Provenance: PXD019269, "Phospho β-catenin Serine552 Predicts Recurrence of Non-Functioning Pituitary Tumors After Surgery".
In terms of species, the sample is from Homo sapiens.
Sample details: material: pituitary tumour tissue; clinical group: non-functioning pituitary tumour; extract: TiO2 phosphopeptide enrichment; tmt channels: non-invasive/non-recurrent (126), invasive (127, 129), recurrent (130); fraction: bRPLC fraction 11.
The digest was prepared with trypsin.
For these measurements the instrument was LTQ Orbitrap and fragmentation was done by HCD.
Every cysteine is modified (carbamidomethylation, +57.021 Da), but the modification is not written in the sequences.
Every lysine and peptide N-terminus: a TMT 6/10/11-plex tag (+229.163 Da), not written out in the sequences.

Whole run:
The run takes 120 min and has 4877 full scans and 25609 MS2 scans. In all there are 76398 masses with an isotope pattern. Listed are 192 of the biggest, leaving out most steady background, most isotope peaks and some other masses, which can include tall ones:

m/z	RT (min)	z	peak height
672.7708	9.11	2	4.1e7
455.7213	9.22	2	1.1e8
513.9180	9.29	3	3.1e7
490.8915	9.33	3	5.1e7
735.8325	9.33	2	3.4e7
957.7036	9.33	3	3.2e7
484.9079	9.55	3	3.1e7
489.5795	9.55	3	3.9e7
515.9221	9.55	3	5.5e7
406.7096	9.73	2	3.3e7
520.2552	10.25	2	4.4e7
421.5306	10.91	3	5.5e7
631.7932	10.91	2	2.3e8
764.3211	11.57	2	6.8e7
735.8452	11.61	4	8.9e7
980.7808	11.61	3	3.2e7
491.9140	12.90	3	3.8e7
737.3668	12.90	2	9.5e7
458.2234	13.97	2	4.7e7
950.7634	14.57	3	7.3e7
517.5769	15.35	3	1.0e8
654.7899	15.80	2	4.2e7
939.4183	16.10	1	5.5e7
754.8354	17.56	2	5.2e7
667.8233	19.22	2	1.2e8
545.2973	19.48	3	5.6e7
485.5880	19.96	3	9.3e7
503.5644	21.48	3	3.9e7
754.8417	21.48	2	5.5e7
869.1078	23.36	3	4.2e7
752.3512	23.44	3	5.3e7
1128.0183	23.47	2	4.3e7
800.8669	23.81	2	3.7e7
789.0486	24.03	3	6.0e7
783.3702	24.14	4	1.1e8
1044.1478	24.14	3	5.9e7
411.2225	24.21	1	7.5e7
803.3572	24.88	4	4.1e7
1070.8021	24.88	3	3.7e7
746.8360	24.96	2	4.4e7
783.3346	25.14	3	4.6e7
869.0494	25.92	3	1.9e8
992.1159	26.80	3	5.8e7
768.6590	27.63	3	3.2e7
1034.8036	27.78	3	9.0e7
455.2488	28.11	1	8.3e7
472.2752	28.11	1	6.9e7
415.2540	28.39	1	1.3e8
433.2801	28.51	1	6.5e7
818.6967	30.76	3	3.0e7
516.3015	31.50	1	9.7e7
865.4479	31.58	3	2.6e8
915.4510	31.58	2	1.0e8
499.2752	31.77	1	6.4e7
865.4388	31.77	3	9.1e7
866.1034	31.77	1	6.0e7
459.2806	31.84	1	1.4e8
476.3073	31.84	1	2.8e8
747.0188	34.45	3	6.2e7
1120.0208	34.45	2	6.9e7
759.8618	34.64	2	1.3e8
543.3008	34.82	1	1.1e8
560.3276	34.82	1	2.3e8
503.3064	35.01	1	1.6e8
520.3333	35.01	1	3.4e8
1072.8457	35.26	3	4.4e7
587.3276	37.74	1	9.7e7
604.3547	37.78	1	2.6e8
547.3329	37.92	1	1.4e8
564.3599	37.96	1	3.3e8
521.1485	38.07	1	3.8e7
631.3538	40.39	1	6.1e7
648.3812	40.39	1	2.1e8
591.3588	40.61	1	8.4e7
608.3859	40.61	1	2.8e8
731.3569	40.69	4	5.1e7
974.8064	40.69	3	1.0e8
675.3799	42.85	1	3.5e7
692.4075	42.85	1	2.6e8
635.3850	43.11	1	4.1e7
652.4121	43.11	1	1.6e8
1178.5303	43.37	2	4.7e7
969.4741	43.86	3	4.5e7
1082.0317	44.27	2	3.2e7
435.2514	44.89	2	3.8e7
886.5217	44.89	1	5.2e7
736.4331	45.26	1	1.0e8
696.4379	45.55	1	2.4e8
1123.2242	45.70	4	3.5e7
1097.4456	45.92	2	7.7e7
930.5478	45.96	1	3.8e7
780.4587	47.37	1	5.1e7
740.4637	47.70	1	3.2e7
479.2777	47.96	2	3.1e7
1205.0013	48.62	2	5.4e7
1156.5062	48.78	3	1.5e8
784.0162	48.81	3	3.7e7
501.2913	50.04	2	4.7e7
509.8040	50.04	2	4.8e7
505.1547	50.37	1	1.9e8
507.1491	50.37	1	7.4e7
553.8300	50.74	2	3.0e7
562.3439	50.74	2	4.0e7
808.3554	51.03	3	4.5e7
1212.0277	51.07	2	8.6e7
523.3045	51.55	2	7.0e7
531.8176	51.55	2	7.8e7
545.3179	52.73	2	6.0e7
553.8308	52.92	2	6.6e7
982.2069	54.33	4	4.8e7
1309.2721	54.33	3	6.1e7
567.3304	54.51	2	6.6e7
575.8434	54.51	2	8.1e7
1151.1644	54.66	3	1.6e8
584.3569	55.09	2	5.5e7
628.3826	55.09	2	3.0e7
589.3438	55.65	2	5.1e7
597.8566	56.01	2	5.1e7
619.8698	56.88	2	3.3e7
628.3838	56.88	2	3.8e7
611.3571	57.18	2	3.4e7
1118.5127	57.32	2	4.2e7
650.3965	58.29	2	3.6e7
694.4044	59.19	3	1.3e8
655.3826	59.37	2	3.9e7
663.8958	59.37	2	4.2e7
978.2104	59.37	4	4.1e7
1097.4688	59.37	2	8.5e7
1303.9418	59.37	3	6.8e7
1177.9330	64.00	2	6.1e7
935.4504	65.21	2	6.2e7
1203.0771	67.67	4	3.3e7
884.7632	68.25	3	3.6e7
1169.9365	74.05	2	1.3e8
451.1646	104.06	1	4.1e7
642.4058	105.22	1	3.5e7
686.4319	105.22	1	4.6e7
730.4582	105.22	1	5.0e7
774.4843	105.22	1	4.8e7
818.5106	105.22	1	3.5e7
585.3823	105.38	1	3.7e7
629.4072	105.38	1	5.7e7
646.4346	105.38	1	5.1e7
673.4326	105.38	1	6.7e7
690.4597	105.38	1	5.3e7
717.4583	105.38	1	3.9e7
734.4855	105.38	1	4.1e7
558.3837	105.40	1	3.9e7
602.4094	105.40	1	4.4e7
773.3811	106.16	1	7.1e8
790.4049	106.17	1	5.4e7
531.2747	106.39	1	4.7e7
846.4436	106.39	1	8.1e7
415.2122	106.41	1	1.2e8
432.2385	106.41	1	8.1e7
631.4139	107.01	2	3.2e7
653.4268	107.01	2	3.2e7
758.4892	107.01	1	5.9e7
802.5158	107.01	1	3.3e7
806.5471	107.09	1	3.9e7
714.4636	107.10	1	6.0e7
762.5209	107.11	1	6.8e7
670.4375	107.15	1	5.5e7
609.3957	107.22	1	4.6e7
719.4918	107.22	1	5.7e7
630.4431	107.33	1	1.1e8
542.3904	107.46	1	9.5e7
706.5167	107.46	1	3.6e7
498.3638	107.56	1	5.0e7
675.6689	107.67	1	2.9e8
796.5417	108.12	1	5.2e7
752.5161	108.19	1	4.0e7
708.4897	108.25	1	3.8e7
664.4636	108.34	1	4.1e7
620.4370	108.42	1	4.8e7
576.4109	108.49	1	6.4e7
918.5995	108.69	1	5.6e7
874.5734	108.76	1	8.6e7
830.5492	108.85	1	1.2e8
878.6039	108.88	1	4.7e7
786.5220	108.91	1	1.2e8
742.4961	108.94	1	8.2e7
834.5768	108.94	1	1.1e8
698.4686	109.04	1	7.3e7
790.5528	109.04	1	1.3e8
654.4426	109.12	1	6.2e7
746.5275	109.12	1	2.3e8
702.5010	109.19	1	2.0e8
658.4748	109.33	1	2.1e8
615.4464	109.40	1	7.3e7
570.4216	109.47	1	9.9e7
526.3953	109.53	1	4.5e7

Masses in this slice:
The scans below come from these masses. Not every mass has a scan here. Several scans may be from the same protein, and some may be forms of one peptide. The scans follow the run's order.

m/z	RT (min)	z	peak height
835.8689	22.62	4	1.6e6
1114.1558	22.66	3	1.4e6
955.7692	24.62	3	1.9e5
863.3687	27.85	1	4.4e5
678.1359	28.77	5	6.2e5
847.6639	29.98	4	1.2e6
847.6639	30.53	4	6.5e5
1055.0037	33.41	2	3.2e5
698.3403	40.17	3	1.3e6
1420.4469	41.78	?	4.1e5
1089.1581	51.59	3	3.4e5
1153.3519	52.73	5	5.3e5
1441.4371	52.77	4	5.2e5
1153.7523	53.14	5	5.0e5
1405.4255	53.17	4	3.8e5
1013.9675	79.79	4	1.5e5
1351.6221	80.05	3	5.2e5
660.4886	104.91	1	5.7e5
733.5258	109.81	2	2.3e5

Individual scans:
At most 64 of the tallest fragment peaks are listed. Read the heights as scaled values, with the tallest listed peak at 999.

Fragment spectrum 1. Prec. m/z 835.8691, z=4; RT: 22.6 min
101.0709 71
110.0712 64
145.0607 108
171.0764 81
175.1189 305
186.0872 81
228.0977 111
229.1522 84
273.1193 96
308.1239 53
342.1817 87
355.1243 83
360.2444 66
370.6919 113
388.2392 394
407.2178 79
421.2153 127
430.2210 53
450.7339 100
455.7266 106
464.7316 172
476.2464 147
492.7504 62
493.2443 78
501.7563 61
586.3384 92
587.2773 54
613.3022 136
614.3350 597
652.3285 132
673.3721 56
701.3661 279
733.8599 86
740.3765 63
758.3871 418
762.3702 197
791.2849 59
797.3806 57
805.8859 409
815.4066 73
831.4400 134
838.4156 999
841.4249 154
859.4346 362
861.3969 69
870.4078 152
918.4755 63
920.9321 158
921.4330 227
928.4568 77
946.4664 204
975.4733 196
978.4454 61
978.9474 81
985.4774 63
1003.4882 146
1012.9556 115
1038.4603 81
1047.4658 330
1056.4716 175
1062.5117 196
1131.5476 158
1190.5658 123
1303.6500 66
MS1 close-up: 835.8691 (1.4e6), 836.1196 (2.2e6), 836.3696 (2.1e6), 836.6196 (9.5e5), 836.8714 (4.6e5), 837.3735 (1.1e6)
Fragment ions:
175.1189,y1 +R
476.2464,y4 +SVD
613.3022,y5 +H
838.4156,y7 +PQ
975.4733,y8 +H
1062.5117,y9 +S
1190.5658,y10 +Q
1303.6500,y11 +L
652.3285,y11^2
733.8599,y12^2 +Y
762.3702,y13^2 +G
805.8859,y14^2 +S
870.4078,y15^2 +E
920.9321,y16^2 +T
978.4454,y17^2 +D
388.2392,b2 +GT
614.3350,b4 +PE
701.3661,b5 +S
758.3871,b6 +G
859.4346,b7 +T
946.4664,b8 +S
1003.4882,b9 +G
1131.5476,b10 +Q
273.1193,y2-NH3
587.2773,y10-NH3^2
797.3806,y14-NH3^2
861.3969,y15-H2O^2
1012.9556,y18-H3PO4^2
1056.4716,y19-H3PO4^2
740.3765,b6-H2O
841.4249,b7-H2O
928.4568,b8-H2O
985.4774,b9-H2O
360.2444,a2
586.3384,a4
673.3721,a5
831.4400,a7
918.4755,a8
145.0607,int SG
186.0872,int GQ
308.1239,int SGY
101.0709,immonium Q
110.0712,immonium H
921.4330,y16^2 isotope
978.9474,y17^2 isotope
First choice: GTPESGTSGQSS[Phospho]DTESGYLQSHPQHSVDR (90%); or GTPESGTSGQS[Phospho]SDTESGYLQSHPQHSVDR (10%)
Too few site-determining ions to place the modification firmly.
From: Zinc finger and BTB domain-containing protein 20 (ZBTB20, Q9HC78)

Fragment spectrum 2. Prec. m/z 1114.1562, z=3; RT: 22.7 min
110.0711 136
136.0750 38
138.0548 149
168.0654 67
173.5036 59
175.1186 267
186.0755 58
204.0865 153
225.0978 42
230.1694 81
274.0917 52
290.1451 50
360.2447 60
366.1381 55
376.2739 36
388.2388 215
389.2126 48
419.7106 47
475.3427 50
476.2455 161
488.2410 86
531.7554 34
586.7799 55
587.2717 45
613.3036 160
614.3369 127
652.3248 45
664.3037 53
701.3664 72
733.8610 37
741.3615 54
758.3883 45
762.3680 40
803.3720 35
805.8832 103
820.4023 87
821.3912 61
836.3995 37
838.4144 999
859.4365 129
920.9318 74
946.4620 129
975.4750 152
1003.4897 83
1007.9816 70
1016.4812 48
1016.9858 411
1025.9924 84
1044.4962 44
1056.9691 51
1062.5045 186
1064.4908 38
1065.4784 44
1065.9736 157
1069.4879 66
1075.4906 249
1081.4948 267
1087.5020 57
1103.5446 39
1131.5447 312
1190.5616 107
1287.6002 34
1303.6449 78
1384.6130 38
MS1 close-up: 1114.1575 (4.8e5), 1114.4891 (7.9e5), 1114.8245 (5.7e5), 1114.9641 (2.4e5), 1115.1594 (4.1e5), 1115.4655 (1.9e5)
The same neutral mass as scan 1, at another charge and at about the same time. Recurring here: scan 1's y9, y10, y11, y11^2, y12^2, y13^2, y14^2 and y16^2.
Fragment ions:
175.1186,y1 +R
290.1451,y2 +D
389.2126,y3 +V
476.2455,y4 +S
613.3036,y5 +H
741.3615,y6 +Q
838.4144,y7 +P
419.7106,y7^2
975.4750,y8 +H
488.2410,y8^2
1062.5045,y9 +S
531.7554,y9^2
1190.5616,y10 +Q
1303.6449,y11 +L
652.3248,y11^2
733.8610,y12^2 +Y
762.3680,y13^2 +G
805.8832,y14^2 +S
920.9318,y16^2 +TE
388.2388,b2 +GT
614.3369,b4 +PE
701.3664,b5 +S
758.3883,b6 +G
859.4365,b7 +T
946.4620,b8 +S
1003.4897,b9 +G
1131.5447,b10 +Q
820.4023,y7-H2O
821.3912,y7-NH3
1044.4962,y9-H2O
586.7799,y10-H2O^2
587.2717,y10-NH3^2
1287.6002,b12-H3PO4
360.2447,a2
1103.5446,a10
1081.4948,prec-H3PO4^3
225.0978,int SH
664.3037,int PQHSVD
110.0711,immonium H
136.0750,immonium Y
230.1694,whole tag
First choice: GTPESGTSGQSS[Phospho]DTESGYLQSHPQHSVDR (60%); or GTPESGTSGQS[Phospho]SDTESGYLQSHPQHSVDR (35%)
Too few site-determining ions to place the modification firmly.
From: Zinc finger and BTB domain-containing protein 20 (ZBTB20, Q9HC78)

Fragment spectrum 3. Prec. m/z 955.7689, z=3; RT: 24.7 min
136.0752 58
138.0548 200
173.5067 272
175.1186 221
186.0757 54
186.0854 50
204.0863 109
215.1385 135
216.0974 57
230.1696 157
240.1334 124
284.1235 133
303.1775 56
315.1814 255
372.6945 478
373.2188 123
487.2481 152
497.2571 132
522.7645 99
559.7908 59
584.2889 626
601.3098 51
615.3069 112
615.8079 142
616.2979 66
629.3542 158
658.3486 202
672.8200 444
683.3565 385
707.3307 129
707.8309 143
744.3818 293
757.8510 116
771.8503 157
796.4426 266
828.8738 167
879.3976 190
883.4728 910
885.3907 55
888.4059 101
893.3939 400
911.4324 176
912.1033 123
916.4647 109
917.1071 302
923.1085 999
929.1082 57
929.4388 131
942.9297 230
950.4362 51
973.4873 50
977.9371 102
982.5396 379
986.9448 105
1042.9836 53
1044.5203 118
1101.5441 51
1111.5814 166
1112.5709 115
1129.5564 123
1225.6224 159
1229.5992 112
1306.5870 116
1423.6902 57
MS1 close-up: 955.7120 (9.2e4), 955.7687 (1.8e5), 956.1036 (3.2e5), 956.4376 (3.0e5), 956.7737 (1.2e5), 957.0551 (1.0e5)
Fragment ions:
175.1186,y1 +R
303.1775,y2 +Q
497.2571,y4 +GH
584.2889,y5 +S
683.3565,y6 +V
796.4426,y7 +L
883.4728,y8 +S
982.5396,y9 +V
1111.5814,y10 +E
1225.6224,y11 +N
629.3542,b3 +RQD
315.1814,b3^2
744.3818,b4 +D
372.6945,b4^2
916.4647,b6 +AT
973.4873,b7 +G
487.2481,b7^2
1044.5203,b8 +A
522.7645,b8^2
1101.5441,b9 +G
1229.5992,b10 +Q
615.3069,b10^2
672.8200,b11^2 +D
1423.6902,y13-H3PO4
707.3307,b12-H3PO4^2
771.8503,b13-H3PO4^2
828.8738,b14-H3PO4^2
893.3939,b15-H3PO4^2
942.9297,b16-H3PO4^2
1042.9836,b18-H3PO4^2
923.1085,prec-H3PO4^3
186.0854,int GQ
230.1696,whole tag
615.8079,b10^2 isotope
707.8309,b12-H3PO4^2 isotope
First choice: RQDDATGAGQDS[Phospho]ENEVSLVSGHQR (99%)
From: Ankyrin-1 (ANK1, P16157)

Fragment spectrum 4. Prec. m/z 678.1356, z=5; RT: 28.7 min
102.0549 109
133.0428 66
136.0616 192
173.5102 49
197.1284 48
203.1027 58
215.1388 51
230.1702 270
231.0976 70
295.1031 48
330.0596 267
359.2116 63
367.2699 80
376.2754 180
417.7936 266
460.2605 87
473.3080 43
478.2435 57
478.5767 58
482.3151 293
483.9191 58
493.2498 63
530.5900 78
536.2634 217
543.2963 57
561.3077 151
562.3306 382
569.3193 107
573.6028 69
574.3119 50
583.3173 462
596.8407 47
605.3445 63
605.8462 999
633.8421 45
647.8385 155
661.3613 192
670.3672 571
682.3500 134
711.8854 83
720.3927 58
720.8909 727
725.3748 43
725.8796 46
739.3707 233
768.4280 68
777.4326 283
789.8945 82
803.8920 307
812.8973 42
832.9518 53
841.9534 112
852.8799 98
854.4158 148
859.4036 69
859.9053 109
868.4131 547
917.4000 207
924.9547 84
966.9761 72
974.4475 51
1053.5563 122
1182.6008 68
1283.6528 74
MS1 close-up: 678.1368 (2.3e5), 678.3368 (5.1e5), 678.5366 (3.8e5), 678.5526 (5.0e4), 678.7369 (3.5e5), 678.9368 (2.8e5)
Fragment ions:
376.2754,y1 +K
367.2699,y2^2 +K
417.7936,y3^2 +T
482.3151,y4^2 +E
562.3306,y5^2 +C
605.8462,y6^2 +S
670.3672,y7^2 +E
720.8909,y8^2 +T
777.4326,y9^2 +L
841.9534,y10^2 +E
359.2116,b1 +E
460.2605,b2 +T
561.3077,b3 +T
583.3173,b6^2 +CSK
647.8385,b7^2 +E
852.8799,b10^2 +S[Phospho]NE
917.4000,b11^2 +E
473.3080,y4-H2O^2
596.8407,y6-H2O^2
661.3613,y7-H2O^2
711.8854,y8-H2O^2
768.4280,y9-H2O^2
832.9518,y10-H2O^2
543.2963,b3-H2O
574.3119,b6-H2O^2
682.3500,b8-H3PO4^2
739.3707,b9-H3PO4^2
803.8920,b10-H3PO4^2
868.4131,b11-H3PO4^2
924.9547,b12-H3PO4^2
197.1284,int LT-H2O
203.1027,int TT
215.1388,int LT
231.0976,int TE
102.0549,immonium E
133.0428,immonium C(cam)
230.1702,whole tag
First choice: ETTCSKES[Phospho]NEELTESCETKK (90%); or ETTCS[Phospho]KESNEELTESCETKK (5%)
Too few site-determining ions to place the modification firmly.
From: Kininogen-1 (KNG1, P01042)

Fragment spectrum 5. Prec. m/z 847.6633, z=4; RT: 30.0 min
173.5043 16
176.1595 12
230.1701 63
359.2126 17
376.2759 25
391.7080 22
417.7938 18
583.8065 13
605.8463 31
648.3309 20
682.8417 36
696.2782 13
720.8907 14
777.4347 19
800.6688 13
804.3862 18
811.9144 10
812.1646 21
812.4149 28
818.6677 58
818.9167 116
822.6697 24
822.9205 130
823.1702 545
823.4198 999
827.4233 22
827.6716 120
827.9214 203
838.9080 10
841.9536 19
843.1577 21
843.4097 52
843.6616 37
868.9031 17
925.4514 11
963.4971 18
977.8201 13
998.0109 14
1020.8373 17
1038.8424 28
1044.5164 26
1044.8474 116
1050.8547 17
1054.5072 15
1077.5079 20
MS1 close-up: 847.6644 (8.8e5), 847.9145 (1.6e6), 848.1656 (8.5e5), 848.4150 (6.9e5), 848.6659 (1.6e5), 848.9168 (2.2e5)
Compared with scan 4, this peptide measures about 0.98 Da heavier. The peaks in common include that scan's b1, y1, y3^2, y6^2, y8^2, y9^2 and y10^2.
Fragment ions:
376.2759,y1 +K
417.7938,y3^2 +TK
605.8463,y6^2 +SCE
720.8907,y8^2 +TE
777.4347,y9^2 +L
841.9536,y10^2 +E
359.2126,b1 +E
804.3862,b10-H3PO4^2
868.9031,b11-H3PO4^2
925.4514,b12-H3PO4^2
823.1702,prec-H3PO4^4
843.1577,prec-H2O^4
843.4097,prec-NH3^4
230.1701,whole tag
823.4198,prec-H3PO4^4 isotope
843.6616,prec-NH3^4 isotope
First choice: ETTCS[Phospho]KESN[Deamidated]EELTESCETKK (75%)
From: Kininogen-1 (KNG1, P01042), if the peptide is right

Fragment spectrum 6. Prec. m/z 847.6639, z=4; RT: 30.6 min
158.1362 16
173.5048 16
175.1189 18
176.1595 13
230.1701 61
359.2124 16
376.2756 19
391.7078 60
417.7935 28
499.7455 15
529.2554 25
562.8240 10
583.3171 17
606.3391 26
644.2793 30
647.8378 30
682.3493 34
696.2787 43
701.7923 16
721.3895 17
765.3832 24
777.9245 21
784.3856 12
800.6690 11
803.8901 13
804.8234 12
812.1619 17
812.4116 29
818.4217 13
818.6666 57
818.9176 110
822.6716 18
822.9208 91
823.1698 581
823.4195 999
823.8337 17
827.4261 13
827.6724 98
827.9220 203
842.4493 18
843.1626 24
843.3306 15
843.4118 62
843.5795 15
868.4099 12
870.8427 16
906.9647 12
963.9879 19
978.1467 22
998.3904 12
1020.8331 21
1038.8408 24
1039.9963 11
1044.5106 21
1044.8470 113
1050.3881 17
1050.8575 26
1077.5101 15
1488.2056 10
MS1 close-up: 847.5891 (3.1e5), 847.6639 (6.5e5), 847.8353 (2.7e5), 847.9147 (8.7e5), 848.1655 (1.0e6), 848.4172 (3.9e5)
Fragment ions:
376.2756,y1 +K
417.7935,y3^2 +TK
359.2124,b1 +E
583.3171,b6^2
647.8378,b7^2 +E
682.3493,b8-H3PO4^2
803.8901,b10-H3PO4^2
868.4099,b11-H3PO4^2
1039.9963,b14-H3PO4^2
822.9208,prec-H3PO4^4
843.1626,prec-NH3^4
230.1701,whole tag
823.1698,prec-H3PO4^4 isotope
823.4195,prec-H3PO4^4 2nd isotope
843.4118,prec-NH3^4 isotope
First choice: ETTCSKES[Phospho]NEELTESCETKK at M+1 (50%)
From: Kininogen-1 (KNG1, P01042), if the peptide is right

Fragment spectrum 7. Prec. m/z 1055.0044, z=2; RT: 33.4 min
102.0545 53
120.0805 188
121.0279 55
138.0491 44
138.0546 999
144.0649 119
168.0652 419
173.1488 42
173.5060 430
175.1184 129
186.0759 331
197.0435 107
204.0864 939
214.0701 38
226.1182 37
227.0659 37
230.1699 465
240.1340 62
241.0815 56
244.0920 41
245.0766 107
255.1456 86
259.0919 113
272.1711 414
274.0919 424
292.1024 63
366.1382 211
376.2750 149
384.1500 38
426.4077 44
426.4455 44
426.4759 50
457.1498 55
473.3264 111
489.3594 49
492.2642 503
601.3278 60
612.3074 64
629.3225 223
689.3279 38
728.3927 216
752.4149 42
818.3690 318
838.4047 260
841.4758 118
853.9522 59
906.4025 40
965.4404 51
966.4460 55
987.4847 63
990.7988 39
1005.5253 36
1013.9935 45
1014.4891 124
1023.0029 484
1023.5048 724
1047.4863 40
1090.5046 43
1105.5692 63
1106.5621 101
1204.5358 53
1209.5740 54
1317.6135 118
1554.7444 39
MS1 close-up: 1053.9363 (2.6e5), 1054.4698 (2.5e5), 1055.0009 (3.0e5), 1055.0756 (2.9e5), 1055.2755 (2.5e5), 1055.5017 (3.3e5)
Fragment ions:
175.1184,y1 +R
272.1711,y2 +P
906.4025,y7
492.2642,b2 +FD
629.3225,b3 +H
728.3927,b4 +V
841.4758,b5 +I
255.1456,y2-NH3
1204.5358,y10-CH4SO
1317.6135,y11-CH4SO
601.3278,a3
1023.0029,prec-CH4SO^2
102.0545,immonium E
120.0805,immonium F
230.1699,whole tag
1023.5048,prec-CH4SO^2 isotope
First choice: FDHVITNM[Oxidation]NNNYEPR (99%)
From: Complement C1q subcomponent subunit B (C1QB, P02746)

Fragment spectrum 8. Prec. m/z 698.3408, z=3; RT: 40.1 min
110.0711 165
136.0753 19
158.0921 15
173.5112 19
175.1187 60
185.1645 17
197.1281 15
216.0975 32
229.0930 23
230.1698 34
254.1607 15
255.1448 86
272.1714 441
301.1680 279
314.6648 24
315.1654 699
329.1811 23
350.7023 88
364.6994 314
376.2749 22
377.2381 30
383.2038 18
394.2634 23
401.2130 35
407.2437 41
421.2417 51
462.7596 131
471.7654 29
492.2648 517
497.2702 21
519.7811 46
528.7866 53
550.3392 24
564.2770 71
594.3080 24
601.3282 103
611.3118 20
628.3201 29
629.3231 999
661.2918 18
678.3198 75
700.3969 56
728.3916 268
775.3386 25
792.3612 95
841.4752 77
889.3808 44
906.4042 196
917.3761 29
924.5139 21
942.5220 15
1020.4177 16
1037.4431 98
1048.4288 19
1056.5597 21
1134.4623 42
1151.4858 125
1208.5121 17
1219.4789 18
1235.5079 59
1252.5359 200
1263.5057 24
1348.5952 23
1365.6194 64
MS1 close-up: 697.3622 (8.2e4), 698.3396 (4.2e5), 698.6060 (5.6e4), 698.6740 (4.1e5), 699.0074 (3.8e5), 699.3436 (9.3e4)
Against scan 7, this peptide measures about 15.99 Da lighter. The peaks in common include scan 7's b2, b3, b4, b5, y1, y2 and y7.
Fragment ions:
175.1187,y1 +R
272.1714,y2 +P
401.2130,y3 +E
564.2770,y4 +Y
678.3198,y5 +N
792.3612,y6 +N
906.4042,y7 +N
1037.4431,y8 +M
1151.4858,y9 +N
1252.5359,y10 +T
1365.6194,y11 +I
377.2381,b1 +F
492.2648,b2 +D
629.3231,b3 +H
315.1654,b3^2
728.3916,b4 +V
364.6994,b4^2
841.4752,b5 +I
421.2417,b5^2
942.5220,b6 +T
471.7654,b6^2
1056.5597,b7 +N
528.7866,b7^2
594.3080,b8^2 +M
158.0921,y1-NH3
254.1607,y2-H2O
255.1448,y2-NH3
383.2038,y3-H2O
661.2918,y5-NH3
775.3386,y6-NH3
889.3808,y7-NH3
1020.4177,y8-NH3
1134.4623,y9-NH3
1235.5079,y10-NH3
1348.5952,y11-NH3
611.3118,b3-H2O
924.5139,b6-H2O
462.7596,b6-H2O^2
519.7811,b7-H2O^2
601.3282,a3
700.3969,a4
216.0975,int TN
229.0930,int NN
329.1811,int ITN
110.0711,immonium H
136.0753,immonium Y
230.1698,whole tag
First choice: FDHVITNMNNNYEPR (99%)
From: Complement C1q subcomponent subunit B (C1QB, P02746)

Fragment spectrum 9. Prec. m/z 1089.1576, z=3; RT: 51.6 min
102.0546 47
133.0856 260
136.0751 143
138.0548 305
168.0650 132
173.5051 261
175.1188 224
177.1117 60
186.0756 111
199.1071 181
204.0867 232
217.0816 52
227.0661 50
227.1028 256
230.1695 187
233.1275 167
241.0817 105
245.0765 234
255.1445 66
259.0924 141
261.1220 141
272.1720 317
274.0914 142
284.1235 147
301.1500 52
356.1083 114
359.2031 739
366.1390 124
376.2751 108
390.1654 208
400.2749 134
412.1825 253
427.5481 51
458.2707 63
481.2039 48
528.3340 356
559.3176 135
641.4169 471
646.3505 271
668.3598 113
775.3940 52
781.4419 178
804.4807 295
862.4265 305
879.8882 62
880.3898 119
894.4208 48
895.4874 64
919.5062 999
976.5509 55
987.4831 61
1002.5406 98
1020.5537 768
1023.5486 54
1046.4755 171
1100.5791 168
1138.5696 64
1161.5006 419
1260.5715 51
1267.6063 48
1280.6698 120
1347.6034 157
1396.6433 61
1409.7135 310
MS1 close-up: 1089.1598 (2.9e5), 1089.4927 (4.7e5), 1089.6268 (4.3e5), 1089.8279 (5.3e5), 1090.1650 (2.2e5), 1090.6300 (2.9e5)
Fragment ions:
175.1188,y1 +R
272.1720,y2 +P
359.2031,y3 +S
458.2707,y4 +V
559.3176,y5 +T
646.3505,y6 +S
775.3940,y7 +E
862.4265,y8 +S
400.2749,b2 +GI
528.3340,b3 +Q
641.4169,b4 +L
804.4807,b5 +Y
919.5062,b6 +D
1020.5537,b7 +T
1280.6698,b9 +PY
1409.7135,b10 +E
255.1445,y2-NH3
1046.4755,y10-H3PO4
1161.5006,y11-H3PO4
1260.5715,y12-H3PO4
1347.6034,y13-H3PO4
879.8882,y17-H3PO4^2
1002.5406,b7-H2O
1100.5791,b8-NH3
199.1071,int TP
217.0816,int DT
227.1028,int EP
233.1275,int PY-CO
261.1220,int PY
284.1235,int PEG
390.1654,int PYE
412.1825,int PEGQ
102.0546,immonium E
136.0751,immonium Y
230.1695,whole tag
880.3898,y17-H3PO4^2 isotope
First choice: GIQLYDTPYEPEGQSVDS[Phospho]DSESTVSPR (95%)
From: SH2 domain-containing adapter protein B (SHB, Q15464)

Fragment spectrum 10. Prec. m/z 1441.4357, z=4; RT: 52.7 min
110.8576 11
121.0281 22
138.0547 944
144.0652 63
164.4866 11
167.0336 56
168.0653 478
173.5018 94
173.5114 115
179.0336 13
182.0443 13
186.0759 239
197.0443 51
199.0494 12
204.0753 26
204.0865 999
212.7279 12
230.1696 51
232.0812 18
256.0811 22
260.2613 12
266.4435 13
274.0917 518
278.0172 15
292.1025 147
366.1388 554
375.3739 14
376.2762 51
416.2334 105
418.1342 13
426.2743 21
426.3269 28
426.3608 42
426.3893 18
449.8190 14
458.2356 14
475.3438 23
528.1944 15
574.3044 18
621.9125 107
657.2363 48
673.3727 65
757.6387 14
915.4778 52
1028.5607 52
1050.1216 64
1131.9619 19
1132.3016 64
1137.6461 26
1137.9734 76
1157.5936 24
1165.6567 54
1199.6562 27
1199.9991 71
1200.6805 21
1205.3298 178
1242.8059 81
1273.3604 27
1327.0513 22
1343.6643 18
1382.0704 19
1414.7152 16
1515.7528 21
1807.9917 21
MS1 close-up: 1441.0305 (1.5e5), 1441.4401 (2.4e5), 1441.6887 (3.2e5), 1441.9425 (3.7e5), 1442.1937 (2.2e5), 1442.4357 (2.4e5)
Fragment ions:
376.2762,y1 +K
475.3438,y2 +V
1242.8059,y7
621.9125,y7^2
416.2334,b2 +AD
574.3044,b4 +GT
673.3727,b5 +V
915.4778,b7 +NQ
1028.5607,b8 +I
1157.5936,b9 +E
1343.6643,b11 +GE
1414.7152,b12 +A
1515.7528,b13 +T
138.0547,oxonium HexNAc fragment
144.0652,oxonium HexNAc fragment
168.0653,oxonium HexNAc-2H2O
186.0759,oxonium HexNAc-H2O
204.0865,oxonium HexNAc
274.0917,oxonium NeuAc-H2O
292.1025,oxonium NeuAc
366.1388,oxonium HexHexNAc
528.1944,oxonium Hex2HexNAc
657.2363,oxonium HexHexNAcNeuAc
1137.6461,Y0^3
1205.3298,Y1^3
1327.0513,Y3^3
230.1696,whole tag
1137.9734,Y0^3 isotope
First choice: ADGTVNQIEGEATPVNLTEPAKLEVK plus an N-glycan near 2352 Da; its composition is open (90%)
From: Apolipoprotein D (APOD, P05090)

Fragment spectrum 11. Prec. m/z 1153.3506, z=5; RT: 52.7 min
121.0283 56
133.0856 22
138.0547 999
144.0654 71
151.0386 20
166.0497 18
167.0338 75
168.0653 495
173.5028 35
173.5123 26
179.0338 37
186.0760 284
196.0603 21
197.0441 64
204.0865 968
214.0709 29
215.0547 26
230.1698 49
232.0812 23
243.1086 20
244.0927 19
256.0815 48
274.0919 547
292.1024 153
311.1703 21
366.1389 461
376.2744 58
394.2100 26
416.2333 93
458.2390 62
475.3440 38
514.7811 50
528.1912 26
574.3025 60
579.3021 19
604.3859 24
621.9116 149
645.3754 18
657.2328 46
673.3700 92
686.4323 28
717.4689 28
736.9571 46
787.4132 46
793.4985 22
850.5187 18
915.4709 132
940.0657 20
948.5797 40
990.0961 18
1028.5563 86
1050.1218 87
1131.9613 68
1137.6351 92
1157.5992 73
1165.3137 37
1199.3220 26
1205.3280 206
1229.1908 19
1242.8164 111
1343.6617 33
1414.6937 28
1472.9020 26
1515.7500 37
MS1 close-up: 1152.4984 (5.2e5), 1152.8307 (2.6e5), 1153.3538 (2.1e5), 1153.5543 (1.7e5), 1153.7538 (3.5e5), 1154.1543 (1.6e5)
Fragment ions:
376.2744,y1 +K
475.3440,y2 +V
604.3859,y3 +E
717.4689,y4 +L
1242.8164,y7 +PAK
621.9116,y7^2
686.4323,y8^2 +E
1472.9020,y9 +T
736.9571,y9^2
793.4985,y10^2 +L
850.5187,y11^2 +N
948.5797,y13^2 +PV
416.2333,b2 +AD
574.3025,b4 +GT
673.3700,b5 +V
787.4132,b6 +N
915.4709,b7 +Q
1028.5563,b8 +I
1157.5992,b9 +E
1343.6617,b11 +GE
1414.6937,b12 +A
1515.7500,b13 +T
940.0657,y13-NH3^2
990.0961,y14-H2O^2
645.3754,a5
138.0547,oxonium HexNAc fragment
144.0654,oxonium HexNAc fragment
168.0653,oxonium HexNAc-2H2O
186.0760,oxonium HexNAc-H2O
204.0865,oxonium HexNAc
274.0919,oxonium NeuAc-H2O
292.1024,oxonium NeuAc
366.1389,oxonium HexHexNAc
528.1912,oxonium Hex2HexNAc
657.2328,oxonium HexHexNAcNeuAc
1137.6351,Y0^3
1205.3280,Y1^3
243.1086,int NQ
311.1703,int PVN
230.1698,whole tag
First choice: ADGTVNQIEGEATPVNLTEPAKLEVK with an N-glycan of about 2352 Da, composition not settled (90%)
From: Apolipoprotein D (APOD, P05090)

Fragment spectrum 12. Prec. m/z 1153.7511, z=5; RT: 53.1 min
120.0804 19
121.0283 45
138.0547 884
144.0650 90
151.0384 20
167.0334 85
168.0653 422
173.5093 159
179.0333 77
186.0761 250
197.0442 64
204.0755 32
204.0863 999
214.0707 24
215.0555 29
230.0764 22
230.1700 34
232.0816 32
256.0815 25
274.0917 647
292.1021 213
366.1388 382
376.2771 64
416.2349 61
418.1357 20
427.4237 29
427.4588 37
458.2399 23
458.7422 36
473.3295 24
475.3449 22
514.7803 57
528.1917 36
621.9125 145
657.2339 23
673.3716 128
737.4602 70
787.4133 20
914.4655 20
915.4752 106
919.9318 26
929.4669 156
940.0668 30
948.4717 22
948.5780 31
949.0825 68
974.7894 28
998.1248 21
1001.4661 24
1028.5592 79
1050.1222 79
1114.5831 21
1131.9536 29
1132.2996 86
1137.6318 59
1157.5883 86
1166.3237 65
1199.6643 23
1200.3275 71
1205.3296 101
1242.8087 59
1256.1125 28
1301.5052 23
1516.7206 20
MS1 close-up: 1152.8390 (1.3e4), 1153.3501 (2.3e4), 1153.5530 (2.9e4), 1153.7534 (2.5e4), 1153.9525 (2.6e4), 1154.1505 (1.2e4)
Fragment ions:
376.2771,y1 +K
475.3449,y2 +V
1242.8087,y7
621.9125,y7^2
948.5780,y13^2
416.2349,b2 +AD
673.3716,b5 +GTV
787.4133,b6 +N
915.4752,b7 +Q
1028.5592,b8 +I
1157.5883,b9 +E
940.0668,y13-NH3^2
138.0547,oxonium HexNAc fragment
144.0650,oxonium HexNAc fragment
168.0653,oxonium HexNAc-2H2O
186.0761,oxonium HexNAc-H2O
204.0863,oxonium HexNAc
366.1388,oxonium HexHexNAc
528.1917,oxonium Hex2HexNAc
1137.6318,Y0^3
1205.3296,Y1^3
230.1700,whole tag
949.0825,y13^2 isotope
First choice: ADGTVNQIEGEATPVNLTEPAKLEVK, glycosylated (about 2353 Da of glycan, composition uncertain), taking the precursor as the M+1 isotope peak (90%)
From: Apolipoprotein D (APOD, P05090)

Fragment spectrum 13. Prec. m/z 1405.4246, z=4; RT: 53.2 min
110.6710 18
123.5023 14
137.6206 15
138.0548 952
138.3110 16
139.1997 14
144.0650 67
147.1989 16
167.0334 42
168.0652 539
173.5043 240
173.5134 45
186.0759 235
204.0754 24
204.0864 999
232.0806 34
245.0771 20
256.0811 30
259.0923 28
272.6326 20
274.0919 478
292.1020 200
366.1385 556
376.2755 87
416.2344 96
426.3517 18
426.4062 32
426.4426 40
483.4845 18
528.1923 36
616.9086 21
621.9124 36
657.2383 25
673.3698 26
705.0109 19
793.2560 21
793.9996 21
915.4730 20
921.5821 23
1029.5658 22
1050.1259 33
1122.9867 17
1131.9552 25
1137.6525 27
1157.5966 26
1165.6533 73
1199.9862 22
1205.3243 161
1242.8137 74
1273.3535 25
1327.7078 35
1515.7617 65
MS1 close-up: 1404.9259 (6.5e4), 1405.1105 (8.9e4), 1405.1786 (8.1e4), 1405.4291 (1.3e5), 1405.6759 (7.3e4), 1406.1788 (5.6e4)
Fragment ions: no ion series assigned
First choice: none found

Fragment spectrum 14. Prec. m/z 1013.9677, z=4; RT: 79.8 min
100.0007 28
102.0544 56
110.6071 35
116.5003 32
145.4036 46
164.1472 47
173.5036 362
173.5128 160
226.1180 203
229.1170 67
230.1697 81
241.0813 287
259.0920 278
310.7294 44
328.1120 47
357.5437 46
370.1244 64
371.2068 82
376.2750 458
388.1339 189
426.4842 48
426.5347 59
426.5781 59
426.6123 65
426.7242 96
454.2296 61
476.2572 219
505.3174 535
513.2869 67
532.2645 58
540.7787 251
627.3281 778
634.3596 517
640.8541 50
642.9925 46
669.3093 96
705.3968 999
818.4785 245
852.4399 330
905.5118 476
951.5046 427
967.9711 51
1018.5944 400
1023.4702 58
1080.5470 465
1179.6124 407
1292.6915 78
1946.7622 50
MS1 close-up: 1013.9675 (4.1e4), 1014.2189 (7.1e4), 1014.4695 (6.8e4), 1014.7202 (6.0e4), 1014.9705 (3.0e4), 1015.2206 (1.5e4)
Fragment ions:
376.2750,y1 +K
505.3174,y2 +E
634.3596,y3 +E
705.3968,y4 +A
818.4785,y5 +L
905.5118,y6 +S
1018.5944,y7 +L
513.2869,b3 +GPE
627.3281,b4 +N
852.4399,b6 +PQ
951.5046,b7 +V
1080.5470,b8 +E
1179.6124,b9 +V
1292.6915,b10 +L
226.1180,int PQ
229.1170,int VE
241.0813,int EE-H2O
259.0920,int EE
370.1244,int EEE-H2O
388.1339,int EEE
454.2296,int PQVE
102.0544,immonium E
230.1697,whole tag
First choice: GPENPQVEVLS[Phospho]EEEGEEEEEEEDILSLAEEK (90%)
From: Ubiquitin carboxyl-terminal hydrolase 34 (USP34, Q70CQ2)

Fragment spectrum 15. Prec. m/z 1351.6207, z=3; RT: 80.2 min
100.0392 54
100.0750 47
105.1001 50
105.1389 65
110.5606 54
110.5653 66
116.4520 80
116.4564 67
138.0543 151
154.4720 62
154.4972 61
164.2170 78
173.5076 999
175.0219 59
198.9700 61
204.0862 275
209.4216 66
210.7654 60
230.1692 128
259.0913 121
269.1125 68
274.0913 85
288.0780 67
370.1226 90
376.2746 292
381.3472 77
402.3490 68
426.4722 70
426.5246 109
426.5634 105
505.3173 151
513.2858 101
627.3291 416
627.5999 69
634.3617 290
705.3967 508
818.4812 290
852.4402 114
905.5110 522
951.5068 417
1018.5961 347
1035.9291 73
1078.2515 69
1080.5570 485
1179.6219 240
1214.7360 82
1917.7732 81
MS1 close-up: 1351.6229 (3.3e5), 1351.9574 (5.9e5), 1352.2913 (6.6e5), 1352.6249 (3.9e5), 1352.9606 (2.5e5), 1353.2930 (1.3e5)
Same neutral mass as scan 14, at another charge and at about the same time. The peaks in common include scan 14's b9, y1, y2, y3, y4, y5, y6 and y7.
Fragment ions:
376.2746,y1 +K
505.3173,y2 +E
634.3617,y3 +E
705.3967,y4 +A
818.4812,y5 +L
905.5110,y6 +S
1018.5961,y7 +L
513.2858,b3 +GPE
627.3291,b4 +N
852.4402,b6 +PQ
951.5068,b7 +V
1080.5570,b8 +E
1179.6219,b9 +V
259.0913,int EE
230.1692,whole tag
First choice: GPENPQVEVLS[Phospho]EEEGEEEEEEEDILSLAEEK (90%)
From: Ubiquitin carboxyl-terminal hydrolase 34 (USP34, Q70CQ2)

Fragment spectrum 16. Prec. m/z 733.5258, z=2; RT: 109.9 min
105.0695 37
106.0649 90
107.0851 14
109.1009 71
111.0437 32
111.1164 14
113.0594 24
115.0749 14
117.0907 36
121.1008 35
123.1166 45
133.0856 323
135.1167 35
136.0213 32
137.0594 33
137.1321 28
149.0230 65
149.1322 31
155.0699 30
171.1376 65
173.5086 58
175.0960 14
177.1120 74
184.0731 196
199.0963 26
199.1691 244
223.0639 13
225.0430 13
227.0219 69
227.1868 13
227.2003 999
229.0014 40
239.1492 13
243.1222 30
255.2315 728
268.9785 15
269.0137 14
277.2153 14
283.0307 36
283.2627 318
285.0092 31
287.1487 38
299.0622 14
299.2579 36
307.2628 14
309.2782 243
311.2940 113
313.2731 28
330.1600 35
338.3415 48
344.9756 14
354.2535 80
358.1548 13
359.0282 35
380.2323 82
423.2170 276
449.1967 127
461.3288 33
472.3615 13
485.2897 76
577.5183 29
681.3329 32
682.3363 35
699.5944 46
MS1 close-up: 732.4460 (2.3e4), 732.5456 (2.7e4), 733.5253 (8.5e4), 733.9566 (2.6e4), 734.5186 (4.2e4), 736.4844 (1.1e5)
Fragment ions: no ion series assigned
First choice: no reliable match

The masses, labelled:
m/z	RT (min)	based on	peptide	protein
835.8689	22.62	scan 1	GTPESGTSGQSS[Phospho]DTESGYLQSHPQHSVDR (site uncertain)	ZBTB20
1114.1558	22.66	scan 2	GTPESGTSGQSS[Phospho]DTESGYLQSHPQHSVDR (site uncertain)	ZBTB20
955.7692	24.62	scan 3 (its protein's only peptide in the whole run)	RQDDATGAGQDS[Phospho]ENEVSLVSGHQR	ANK1 (rests on one peptide)
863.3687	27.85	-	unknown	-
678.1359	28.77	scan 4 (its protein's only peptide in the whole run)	ETTCSKES[Phospho]NEELTESCETKK (site uncertain)	KNG1 (rests on one peptide)
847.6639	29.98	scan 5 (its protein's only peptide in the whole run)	ETTCS[Phospho]KESN[Deamidated]EELTESCETKK (uncertain)	KNG1, if the peptide is right (rests on one peptide)
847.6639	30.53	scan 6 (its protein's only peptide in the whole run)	ETTCSKES[Phospho]NEELTESCETKK at M+1 (only a guess)	KNG1, if the peptide is right (rests on one peptide)
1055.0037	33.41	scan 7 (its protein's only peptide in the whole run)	FDHVITNM[Oxidation]NNNYEPR	C1QB (rests on one peptide)
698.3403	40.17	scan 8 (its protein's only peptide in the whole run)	FDHVITNMNNNYEPR	C1QB (rests on one peptide)
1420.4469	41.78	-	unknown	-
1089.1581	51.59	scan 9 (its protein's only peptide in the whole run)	GIQLYDTPYEPEGQSVDS[Phospho]DSESTVSPR	SHB (rests on one peptide)
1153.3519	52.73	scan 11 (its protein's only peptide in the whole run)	ADGTVNQIEGEATPVNLTEPAKLEVK, glycosylated (about 2352 Da of glycan, composition uncertain)	APOD (rests on one peptide)
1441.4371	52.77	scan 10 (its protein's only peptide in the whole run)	ADGTVNQIEGEATPVNLTEPAKLEVK with an N-glycan of about 2352 Da, composition not settled	APOD (rests on one peptide)
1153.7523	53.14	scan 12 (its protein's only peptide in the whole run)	ADGTVNQIEGEATPVNLTEPAKLEVK, glycosylated (about 2353 Da of glycan, composition uncertain), taking the precursor as the M+1 isotope peak	APOD (rests on one peptide)
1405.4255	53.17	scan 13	unknown	-
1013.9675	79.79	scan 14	GPENPQVEVLS[Phospho]EEEGEEEEEEEDILSLAEEK	USP34
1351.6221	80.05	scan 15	GPENPQVEVLS[Phospho]EEEGEEEEEEEDILSLAEEK	USP34
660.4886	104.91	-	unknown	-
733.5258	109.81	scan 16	unknown	-